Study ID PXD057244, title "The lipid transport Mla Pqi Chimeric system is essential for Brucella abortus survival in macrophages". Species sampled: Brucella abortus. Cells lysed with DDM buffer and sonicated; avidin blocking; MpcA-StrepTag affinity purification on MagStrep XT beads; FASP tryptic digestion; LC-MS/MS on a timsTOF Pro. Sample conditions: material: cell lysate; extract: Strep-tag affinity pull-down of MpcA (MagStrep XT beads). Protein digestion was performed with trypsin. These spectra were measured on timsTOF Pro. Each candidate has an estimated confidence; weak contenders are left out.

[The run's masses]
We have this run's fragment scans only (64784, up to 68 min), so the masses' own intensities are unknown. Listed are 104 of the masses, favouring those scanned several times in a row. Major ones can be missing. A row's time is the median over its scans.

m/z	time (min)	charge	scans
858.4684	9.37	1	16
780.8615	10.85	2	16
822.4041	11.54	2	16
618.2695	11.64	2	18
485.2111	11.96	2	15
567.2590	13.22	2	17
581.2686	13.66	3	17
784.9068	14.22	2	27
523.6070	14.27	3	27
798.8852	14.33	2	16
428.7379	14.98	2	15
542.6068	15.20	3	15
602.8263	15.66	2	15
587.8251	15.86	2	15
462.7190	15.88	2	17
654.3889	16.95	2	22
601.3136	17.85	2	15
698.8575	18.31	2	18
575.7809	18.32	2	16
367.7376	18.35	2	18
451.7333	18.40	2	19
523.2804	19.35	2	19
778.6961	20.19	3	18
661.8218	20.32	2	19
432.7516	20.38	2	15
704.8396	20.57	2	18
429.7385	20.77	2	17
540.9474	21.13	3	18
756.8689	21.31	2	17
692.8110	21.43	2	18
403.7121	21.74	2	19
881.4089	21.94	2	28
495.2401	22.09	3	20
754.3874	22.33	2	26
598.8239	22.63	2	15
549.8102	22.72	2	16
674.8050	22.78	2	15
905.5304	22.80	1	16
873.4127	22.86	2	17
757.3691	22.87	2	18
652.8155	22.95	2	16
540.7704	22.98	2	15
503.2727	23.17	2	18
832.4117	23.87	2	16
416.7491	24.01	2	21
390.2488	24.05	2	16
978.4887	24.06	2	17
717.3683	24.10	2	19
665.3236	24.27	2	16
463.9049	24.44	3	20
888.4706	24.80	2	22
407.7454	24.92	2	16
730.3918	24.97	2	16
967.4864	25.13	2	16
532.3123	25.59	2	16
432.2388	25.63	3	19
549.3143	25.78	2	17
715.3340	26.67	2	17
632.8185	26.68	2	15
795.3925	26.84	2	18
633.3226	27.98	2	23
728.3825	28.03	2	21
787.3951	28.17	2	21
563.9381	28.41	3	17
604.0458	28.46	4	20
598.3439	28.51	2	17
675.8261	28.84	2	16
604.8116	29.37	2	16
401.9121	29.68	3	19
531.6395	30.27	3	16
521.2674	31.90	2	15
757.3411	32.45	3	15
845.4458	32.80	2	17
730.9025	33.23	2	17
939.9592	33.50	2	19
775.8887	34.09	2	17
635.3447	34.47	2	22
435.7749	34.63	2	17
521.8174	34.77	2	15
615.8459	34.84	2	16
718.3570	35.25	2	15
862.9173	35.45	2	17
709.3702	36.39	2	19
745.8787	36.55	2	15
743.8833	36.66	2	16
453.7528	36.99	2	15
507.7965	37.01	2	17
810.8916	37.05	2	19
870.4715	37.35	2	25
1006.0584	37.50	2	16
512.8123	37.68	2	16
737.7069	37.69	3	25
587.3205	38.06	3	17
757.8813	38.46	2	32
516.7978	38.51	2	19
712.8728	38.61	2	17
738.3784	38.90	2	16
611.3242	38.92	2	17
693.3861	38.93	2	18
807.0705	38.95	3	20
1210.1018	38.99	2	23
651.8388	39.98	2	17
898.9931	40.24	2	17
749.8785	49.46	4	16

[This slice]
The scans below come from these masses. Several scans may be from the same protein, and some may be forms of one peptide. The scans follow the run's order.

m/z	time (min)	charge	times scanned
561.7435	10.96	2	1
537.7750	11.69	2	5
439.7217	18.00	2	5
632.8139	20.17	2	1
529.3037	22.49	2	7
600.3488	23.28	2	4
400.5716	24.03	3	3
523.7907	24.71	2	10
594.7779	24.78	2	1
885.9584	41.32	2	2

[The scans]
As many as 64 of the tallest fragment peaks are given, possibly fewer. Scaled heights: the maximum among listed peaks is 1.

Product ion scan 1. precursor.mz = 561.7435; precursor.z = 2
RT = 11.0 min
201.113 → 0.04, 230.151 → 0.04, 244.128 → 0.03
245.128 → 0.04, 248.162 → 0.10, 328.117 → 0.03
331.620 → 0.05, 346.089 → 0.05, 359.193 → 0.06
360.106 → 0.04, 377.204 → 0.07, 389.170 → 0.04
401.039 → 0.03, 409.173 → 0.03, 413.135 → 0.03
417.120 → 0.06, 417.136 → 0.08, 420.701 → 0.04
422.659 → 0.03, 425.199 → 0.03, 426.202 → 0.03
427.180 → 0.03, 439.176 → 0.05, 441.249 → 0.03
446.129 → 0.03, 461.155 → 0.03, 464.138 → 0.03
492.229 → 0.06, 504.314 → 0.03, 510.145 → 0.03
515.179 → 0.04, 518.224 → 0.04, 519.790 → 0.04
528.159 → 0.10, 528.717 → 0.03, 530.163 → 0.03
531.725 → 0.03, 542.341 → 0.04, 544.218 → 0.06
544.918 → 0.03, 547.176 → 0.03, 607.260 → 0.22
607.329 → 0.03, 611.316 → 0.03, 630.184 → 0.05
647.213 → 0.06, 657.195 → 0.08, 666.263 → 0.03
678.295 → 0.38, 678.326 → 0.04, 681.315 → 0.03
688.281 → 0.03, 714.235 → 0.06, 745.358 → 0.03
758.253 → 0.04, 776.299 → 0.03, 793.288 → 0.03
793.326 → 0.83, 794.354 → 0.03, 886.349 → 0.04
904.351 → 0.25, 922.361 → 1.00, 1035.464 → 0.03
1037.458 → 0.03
Assignments: y2+ +TK = 248.16 | y3+ +E = 377.20 | y4+ +D = 492.23 | y5+ +D = 607.26 | y6+ +A = 678.30 | y7+ +D = 793.33 | y8+ +E = 922.36 | y9+ +L = 1035.46 | y9++ = 518.22 | y2-H2O+ = 230.15 | y3-H2O+ = 359.19 | y7-NH3+ = 776.30 | y8-H2O+ = 904.35 | b4-H2O+ = 427.18 | DDE internal = 360.11 | DDET internal = 461.16
Likeliest peptide: SLEDADDETK (confident, 99%)
From: TIGR02300 family protein (BruAb1_0024, Q57FY9)

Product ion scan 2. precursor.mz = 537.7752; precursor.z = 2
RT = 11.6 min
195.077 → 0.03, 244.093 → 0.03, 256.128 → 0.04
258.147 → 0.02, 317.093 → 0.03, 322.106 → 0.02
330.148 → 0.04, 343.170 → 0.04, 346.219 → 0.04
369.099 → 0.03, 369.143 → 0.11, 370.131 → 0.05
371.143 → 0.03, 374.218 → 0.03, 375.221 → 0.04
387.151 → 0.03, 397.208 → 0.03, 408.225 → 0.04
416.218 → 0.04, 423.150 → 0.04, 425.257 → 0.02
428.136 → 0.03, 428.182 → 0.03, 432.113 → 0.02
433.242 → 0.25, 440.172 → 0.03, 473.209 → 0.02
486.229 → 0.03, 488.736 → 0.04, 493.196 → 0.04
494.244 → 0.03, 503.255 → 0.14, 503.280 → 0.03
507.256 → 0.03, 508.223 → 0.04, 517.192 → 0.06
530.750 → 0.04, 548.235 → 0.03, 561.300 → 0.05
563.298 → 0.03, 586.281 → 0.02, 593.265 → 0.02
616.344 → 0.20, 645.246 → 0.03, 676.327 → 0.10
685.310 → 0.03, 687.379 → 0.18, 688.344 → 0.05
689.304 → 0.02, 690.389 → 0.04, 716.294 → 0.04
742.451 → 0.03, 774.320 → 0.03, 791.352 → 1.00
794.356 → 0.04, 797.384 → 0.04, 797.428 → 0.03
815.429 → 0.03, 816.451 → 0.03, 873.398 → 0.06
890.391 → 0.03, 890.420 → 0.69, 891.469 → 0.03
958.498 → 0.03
Assignments: y4+ = 433.24 | y5+ +Q = 561.30 | y6+ +D = 676.33 | y7+ +D = 791.35 | y8+ +V = 890.42 | y2-NH3+ = 258.15 | y4-NH3+ = 416.22 | y7-NH3+ = 774.32 | y8-NH3+ = 873.40 | DQ internal = 244.09
Likeliest peptide: ALVDDQSAQK (confident, 99%)
From: tRNA dimethylallyltransferase (miaA, Q57CB7)

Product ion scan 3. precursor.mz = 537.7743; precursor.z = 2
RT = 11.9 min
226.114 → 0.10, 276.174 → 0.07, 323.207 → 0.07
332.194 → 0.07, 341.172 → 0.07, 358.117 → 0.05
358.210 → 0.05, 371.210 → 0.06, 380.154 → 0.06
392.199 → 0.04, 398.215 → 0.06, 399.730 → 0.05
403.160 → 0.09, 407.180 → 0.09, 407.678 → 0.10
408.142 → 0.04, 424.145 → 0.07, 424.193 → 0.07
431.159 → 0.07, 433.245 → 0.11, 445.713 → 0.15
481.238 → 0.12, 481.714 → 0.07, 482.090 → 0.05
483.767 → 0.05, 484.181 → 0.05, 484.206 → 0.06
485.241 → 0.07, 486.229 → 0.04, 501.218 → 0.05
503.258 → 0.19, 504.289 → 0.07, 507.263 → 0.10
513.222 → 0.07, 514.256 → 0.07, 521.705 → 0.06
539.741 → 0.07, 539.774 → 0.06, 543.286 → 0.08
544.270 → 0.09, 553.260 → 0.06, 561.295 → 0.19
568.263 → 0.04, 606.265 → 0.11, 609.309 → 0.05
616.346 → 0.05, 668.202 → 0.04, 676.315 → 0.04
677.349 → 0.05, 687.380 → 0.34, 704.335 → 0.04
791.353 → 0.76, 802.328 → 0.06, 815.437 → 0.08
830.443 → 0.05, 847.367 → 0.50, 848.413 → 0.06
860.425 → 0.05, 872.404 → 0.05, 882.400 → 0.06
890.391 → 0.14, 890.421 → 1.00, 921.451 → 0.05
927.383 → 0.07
Same precursor as scan 2 and at about the same time. The peaks in common include scan 2's y4+, y5+, y6+, y7+ and y8+.
Assignments: y4+ = 433.25 | y5+ +Q = 561.30 | y6+ +D = 676.32 | y7+ +D = 791.35 | y8+ +V = 890.42 | y8++ = 445.71 | b5+ = 514.26 | y5-H2O+ = 543.29 | y5-NH3+ = 544.27 | y8-H2O+ = 872.40
Likeliest peptide: ALVDDQSAQK (confident, 99%)
From: tRNA dimethylallyltransferase (miaA, Q57CB7)

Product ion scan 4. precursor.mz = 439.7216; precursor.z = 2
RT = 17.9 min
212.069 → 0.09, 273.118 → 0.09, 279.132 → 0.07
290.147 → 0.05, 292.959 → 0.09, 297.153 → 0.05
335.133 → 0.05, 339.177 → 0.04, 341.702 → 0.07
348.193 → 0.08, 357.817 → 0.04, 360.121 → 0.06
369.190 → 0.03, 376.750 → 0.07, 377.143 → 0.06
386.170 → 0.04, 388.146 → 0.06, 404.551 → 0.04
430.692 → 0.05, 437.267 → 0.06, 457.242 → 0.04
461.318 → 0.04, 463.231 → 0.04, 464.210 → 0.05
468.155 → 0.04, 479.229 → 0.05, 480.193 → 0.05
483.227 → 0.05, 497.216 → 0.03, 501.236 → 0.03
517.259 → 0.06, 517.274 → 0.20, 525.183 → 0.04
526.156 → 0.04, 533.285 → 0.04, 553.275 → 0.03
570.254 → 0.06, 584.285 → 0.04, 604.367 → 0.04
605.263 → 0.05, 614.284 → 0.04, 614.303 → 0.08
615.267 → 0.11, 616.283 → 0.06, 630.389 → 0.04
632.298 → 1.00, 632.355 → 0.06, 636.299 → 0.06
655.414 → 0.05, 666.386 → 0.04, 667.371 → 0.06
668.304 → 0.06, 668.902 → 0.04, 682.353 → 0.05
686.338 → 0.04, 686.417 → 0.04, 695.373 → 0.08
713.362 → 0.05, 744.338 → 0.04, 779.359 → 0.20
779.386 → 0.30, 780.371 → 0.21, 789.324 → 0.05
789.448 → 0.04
Assignments: none made
Likeliest peptide: none found

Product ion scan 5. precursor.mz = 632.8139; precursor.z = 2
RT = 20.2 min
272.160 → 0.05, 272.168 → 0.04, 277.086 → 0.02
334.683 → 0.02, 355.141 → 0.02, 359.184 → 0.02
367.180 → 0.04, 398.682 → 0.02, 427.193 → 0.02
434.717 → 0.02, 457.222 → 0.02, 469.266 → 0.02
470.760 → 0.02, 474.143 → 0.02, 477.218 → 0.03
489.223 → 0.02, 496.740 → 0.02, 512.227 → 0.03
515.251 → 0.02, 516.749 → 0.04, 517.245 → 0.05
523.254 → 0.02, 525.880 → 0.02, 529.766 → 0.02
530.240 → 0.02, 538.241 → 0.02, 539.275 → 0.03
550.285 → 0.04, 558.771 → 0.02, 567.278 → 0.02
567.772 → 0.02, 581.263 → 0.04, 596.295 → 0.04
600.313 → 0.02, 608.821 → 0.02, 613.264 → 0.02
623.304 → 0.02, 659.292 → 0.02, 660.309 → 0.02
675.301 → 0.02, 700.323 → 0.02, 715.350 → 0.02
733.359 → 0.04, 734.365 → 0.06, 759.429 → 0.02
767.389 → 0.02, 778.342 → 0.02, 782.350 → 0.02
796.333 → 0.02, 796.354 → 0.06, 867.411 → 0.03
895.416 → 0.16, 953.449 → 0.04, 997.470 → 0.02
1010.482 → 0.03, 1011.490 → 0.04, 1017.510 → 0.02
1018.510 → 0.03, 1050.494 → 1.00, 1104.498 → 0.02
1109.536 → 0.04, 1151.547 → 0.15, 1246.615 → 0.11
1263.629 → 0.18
Assignments: none made
Likeliest peptide: no confident match

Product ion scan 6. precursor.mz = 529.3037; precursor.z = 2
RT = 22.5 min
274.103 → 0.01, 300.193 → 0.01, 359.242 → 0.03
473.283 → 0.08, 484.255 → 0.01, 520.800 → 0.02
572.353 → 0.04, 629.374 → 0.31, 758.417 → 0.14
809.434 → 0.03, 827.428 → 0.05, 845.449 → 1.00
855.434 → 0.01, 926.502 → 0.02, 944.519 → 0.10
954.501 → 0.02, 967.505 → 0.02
Assignments: y3+ +ALR = 359.24 | y4+ +N = 473.28 | y5+ +V = 572.35 | y6+ +G = 629.37 | y7+ +E = 758.42 | y8+ +S = 845.45 | y9+ +V = 944.52 | b3+ +IVS = 300.19 | y9-H2O+ = 926.50 | SEG internal = 274.10
Likeliest peptide: IVSEGVNALR (confident, 99%)
From: ABC transporter, ATP-binding protein (BruAb1_0941, Q57DH9)

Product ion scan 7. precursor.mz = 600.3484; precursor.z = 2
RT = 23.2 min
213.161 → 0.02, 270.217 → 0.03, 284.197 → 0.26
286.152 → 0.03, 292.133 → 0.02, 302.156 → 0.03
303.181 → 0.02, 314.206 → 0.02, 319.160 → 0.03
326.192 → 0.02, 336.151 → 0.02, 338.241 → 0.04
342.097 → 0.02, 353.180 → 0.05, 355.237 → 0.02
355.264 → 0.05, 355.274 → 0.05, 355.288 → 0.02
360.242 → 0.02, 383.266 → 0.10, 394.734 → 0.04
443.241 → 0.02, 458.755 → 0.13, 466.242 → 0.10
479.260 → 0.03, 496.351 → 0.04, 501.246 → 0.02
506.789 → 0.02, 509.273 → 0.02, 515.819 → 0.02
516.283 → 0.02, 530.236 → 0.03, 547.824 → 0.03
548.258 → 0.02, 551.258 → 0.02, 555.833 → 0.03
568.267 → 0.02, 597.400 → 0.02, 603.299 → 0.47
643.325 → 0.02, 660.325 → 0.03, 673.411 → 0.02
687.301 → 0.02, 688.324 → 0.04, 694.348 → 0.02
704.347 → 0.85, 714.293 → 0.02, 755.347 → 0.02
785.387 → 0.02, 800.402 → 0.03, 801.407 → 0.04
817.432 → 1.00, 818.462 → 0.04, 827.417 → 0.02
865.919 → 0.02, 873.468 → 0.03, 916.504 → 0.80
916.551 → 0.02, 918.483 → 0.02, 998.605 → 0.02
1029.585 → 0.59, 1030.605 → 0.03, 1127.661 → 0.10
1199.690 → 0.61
Assignments: y2+ +QR = 303.18 | y3+ +Y = 466.24 | y4+ +H = 603.30 | y5+ +T = 704.35 | y6+ +I = 817.43 | y7+ +V = 916.50 | y7++ = 458.76 | y8+ +I = 1029.59 | b3+ +AVI = 284.20 | b4+ +V = 383.27 | b5+ +I = 496.35 | b6+ +T = 597.40 | y2-NH3+ = 286.15 | y6-NH3+ = 800.40 | y8-NH3++ = 506.79 | a4+ = 355.27 | parent+ = 1199.69 | VI internal = 213.16 | VIT internal = 314.21 | THYQ internal = 530.24
Likeliest peptide: AVIVITHYQR (confident, 99%)
From: ABC transporter, ATP-binding protein (BruAb1_0941, Q57DH9)

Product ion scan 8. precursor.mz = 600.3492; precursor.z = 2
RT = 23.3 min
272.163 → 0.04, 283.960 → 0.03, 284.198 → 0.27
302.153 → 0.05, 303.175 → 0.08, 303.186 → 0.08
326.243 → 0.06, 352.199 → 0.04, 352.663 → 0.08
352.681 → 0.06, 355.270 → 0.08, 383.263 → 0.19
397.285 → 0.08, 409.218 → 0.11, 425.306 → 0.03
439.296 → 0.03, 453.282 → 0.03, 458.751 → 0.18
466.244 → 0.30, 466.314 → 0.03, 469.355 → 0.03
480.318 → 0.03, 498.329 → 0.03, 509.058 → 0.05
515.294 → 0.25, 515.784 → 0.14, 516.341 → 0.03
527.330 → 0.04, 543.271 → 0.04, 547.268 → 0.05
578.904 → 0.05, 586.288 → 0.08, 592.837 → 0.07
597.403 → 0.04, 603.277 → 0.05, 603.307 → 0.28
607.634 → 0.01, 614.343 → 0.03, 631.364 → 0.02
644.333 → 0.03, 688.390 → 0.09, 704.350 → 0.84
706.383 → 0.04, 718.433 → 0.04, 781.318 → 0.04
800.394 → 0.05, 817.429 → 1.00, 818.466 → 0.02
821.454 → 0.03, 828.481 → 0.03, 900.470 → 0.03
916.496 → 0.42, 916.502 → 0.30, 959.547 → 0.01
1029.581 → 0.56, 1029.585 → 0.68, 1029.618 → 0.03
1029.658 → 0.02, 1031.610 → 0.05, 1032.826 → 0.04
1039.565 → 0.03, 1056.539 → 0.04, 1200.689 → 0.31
The same precursor as scan 7 and at about the same time. Shared peaks include that scan's y2+, y3+, y4+, y5+, y6+, y7+, y7++ and y8+.
Assignments: y2+ +QR = 303.18 | y3+ +Y = 466.24 | y4+ +H = 603.31 | y5+ +T = 704.35 | y5++ = 352.68 | y6+ +I = 817.43 | y6++ = 409.22 | y7+ +V = 916.50 | y7++ = 458.75 | y8+ +I = 1029.59 | y8++ = 515.29 | b3+ +AVI = 284.20 | b4+ +V = 383.26 | b6+ +IT = 597.40 | y6-NH3+ = 800.39 | a4+ = 355.27 | IVI internal = 326.24 | ITH internal = 352.20
Likeliest peptide: AVIVITHYQR (confident, 99%)
From: ABC transporter, ATP-binding protein (BruAb1_0941, Q57DH9)

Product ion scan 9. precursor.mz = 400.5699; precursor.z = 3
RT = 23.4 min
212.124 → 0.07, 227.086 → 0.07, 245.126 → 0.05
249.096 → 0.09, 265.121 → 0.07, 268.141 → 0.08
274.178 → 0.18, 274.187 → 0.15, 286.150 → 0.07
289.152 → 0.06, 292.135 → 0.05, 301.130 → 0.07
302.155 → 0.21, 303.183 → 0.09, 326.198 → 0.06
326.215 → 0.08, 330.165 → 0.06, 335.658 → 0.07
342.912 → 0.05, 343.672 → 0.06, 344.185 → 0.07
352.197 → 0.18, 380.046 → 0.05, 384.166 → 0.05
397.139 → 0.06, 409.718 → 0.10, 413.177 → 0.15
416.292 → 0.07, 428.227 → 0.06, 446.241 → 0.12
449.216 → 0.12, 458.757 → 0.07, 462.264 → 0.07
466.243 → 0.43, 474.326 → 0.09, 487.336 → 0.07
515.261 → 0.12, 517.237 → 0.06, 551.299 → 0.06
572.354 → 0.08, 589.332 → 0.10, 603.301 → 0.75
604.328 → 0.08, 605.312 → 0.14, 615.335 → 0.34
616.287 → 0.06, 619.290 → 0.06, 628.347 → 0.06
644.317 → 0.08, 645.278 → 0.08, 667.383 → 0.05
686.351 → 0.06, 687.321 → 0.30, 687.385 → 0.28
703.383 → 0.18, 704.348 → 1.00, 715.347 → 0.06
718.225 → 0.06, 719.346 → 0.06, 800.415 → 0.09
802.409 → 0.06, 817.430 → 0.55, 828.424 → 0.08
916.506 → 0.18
Same neutral mass as scan 8, at another charge and at about the same time. The peaks in common include scan 8's y2+, y3+, y4+, y5+, y6+, y7+ and y7++.
Assignments: y2+ +QR = 303.18 | y3+ +Y = 466.24 | y4+ +H = 603.30 | y4++ = 302.16 | y5+ +T = 704.35 | y6+ +I = 817.43 | y7+ +V = 916.51 | y7++ = 458.76 | y2-NH3+ = 286.15 | y3-NH3+ = 449.22 | y5-NH3+ = 687.32 | y5-H2O++ = 343.67 | y6-NH3+ = 800.42 | HY internal = 301.13 | ITH internal = 352.20 | ITHY internal = 515.26
Likeliest peptide: AVIVITHYQR (confident, 99%)
From: ABC transporter, ATP-binding protein (BruAb1_0941, Q57DH9)

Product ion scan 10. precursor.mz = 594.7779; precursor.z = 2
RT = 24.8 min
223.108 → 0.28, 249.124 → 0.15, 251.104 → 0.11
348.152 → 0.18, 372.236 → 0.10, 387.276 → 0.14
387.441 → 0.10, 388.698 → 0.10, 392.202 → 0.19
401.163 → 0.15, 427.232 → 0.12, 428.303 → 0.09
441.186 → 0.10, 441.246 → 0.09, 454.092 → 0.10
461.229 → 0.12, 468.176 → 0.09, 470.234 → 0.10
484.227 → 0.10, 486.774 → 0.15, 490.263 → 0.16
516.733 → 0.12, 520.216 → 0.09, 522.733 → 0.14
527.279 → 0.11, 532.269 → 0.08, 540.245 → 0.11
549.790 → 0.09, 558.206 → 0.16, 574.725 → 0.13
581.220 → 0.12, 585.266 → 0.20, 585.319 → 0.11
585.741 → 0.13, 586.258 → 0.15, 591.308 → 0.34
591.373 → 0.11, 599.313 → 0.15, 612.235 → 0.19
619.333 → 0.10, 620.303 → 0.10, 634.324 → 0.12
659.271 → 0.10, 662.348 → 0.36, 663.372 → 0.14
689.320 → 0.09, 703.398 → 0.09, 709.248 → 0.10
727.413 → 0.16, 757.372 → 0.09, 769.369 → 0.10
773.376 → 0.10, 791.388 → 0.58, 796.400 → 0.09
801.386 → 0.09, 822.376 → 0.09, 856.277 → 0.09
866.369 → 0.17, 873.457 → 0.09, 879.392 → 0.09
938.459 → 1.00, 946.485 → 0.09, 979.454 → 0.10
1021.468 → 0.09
Assignments: y4+ = 490.26 | y5+ +T = 591.31 | y6+ +A = 662.35 | y7+ +E = 791.39 | y8+ +F = 938.46 | b2+ +SY = 251.10 | y7-H2O+ = 773.38 | a2+ = 223.11
Likeliest peptide: SYFEATVESR (confident, 99%)
From: TIGR02300 family protein (BruAb1_0024, Q57FY9)

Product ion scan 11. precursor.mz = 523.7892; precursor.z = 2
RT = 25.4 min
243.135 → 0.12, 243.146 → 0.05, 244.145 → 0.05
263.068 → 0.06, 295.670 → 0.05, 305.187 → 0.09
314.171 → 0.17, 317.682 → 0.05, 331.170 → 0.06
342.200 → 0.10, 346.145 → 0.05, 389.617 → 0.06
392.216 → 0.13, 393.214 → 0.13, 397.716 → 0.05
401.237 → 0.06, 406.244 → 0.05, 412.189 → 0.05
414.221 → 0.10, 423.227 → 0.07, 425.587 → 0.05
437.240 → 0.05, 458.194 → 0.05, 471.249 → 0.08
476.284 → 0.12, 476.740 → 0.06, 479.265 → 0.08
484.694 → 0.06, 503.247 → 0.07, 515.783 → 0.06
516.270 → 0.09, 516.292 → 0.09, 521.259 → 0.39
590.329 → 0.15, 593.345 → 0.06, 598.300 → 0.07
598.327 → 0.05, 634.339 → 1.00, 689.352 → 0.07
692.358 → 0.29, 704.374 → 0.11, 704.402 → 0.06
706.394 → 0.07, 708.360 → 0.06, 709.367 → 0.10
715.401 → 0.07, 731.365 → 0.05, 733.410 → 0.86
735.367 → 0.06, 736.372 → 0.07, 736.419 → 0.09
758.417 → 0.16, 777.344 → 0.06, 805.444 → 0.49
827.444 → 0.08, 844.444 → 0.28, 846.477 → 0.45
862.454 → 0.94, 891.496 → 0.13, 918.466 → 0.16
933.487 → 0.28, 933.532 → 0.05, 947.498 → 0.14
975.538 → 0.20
Assignments: y3+ +TGK = 305.19 | y4+ +S = 392.22 | y5+ +E = 521.26 | y6+ +L = 634.34 | y7+ +V = 733.41 | y8+ +E = 862.45 | y9+ +L = 975.54 | b3+ +ALE = 314.17 | y5-H2O+ = 503.25 | y7-H2O+ = 715.40 | y8-H2O+ = 844.44 | y9-H2O++ = 479.27 | LE internal = 243.14 | EVLE internal = 471.25
Likeliest peptide: ALEVLESTGK (confident, 99%)
From: tRNA dimethylallyltransferase (miaA, Q57CB7)

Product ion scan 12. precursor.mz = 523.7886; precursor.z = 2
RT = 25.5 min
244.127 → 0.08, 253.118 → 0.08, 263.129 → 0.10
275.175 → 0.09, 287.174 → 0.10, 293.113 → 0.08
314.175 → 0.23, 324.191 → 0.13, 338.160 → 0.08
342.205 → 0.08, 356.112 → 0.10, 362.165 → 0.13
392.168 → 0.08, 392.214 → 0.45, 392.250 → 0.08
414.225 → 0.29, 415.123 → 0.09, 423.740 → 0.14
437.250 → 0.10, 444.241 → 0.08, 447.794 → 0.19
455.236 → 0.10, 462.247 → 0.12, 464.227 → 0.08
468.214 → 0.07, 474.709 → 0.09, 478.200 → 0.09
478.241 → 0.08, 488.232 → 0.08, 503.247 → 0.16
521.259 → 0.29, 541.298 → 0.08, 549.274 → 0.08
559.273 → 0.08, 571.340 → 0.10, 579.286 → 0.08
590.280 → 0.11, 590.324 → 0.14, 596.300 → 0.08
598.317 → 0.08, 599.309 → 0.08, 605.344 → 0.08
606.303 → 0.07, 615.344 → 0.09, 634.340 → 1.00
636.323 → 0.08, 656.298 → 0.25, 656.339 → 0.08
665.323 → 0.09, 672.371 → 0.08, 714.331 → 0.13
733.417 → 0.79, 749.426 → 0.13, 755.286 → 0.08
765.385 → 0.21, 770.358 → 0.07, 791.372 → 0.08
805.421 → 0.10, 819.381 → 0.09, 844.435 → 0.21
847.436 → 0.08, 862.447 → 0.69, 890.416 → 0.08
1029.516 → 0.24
Same precursor as scan 11 and at about the same time. The peaks in common include scan 11's b3+, y4+, y5+, y6+, y7+ and y8+.
Assignments: y4+ = 392.21 | y5+ +E = 521.26 | y6+ +L = 634.34 | y7+ +V = 733.42 | y8+ +E = 862.45 | b3+ +ALE = 314.18 | y3-H2O+ = 287.17 | y5-H2O+ = 503.25 | y8-H2O+ = 844.44 | LEV-H2O internal = 324.19 | LEV internal = 342.21
Likeliest peptide: ALEVLESTGK (confident, 99%)
From: tRNA dimethylallyltransferase (miaA, Q57CB7)

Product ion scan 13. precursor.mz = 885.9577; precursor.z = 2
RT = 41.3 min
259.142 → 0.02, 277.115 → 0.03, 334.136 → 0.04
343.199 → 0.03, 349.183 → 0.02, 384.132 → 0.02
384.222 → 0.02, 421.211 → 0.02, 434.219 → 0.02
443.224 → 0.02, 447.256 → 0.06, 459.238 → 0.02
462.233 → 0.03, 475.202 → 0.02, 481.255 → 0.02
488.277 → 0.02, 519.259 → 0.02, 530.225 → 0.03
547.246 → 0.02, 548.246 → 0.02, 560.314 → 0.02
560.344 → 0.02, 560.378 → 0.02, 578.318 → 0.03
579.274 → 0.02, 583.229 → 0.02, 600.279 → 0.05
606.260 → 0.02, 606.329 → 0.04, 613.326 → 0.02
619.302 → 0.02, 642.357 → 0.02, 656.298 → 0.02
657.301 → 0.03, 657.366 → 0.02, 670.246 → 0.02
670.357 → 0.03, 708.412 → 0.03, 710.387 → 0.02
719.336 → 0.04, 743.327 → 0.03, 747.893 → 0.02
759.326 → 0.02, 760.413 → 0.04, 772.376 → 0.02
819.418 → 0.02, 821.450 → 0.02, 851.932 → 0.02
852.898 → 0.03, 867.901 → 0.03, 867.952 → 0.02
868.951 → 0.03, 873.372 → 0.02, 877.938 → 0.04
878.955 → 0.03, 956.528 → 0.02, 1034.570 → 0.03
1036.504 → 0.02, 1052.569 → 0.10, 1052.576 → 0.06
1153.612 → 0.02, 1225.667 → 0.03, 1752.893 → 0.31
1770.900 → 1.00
Assignments: none made
Likeliest peptide: no peptide assigned

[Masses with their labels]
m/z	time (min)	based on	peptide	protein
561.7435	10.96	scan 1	SLEDADDETK	TIGR02300 family protein (Q57FY9)
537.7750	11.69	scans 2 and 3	ALVDDQSAQK	miaA
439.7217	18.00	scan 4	unlabelled	-
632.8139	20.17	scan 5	unlabelled	-
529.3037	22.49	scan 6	IVSEGVNALR	ABC transporter, ATP-binding protein (Q57DH9)
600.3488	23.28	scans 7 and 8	AVIVITHYQR	ABC transporter, ATP-binding protein (Q57DH9)
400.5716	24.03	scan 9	AVIVITHYQR	ABC transporter, ATP-binding protein (Q57DH9)
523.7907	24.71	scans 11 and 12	ALEVLESTGK	miaA
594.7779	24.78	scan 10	SYFEATVESR	TIGR02300 family protein (Q57FY9)
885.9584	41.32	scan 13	unlabelled	-

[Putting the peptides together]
- Scans 1 and 10: 2 peptides of TIGR02300 family protein (BruAb1_0024, Q57FY9). These scans cover residues 39-48 and 70-79 of its 127 residues.
- Scans 2, 3, 11 and 12: 2 peptides of tRNA dimethylallyltransferase (miaA, Q57CB7). These scans cover residues 168-177 and 189-198 of its 310 residues.
- Scans 6, 7, 8 and 9: 2 peptides of ABC transporter, ATP-binding protein (BruAb1_0941, Q57DH9). These scans cover residues 185-194 and 199-208 of its 251 residues.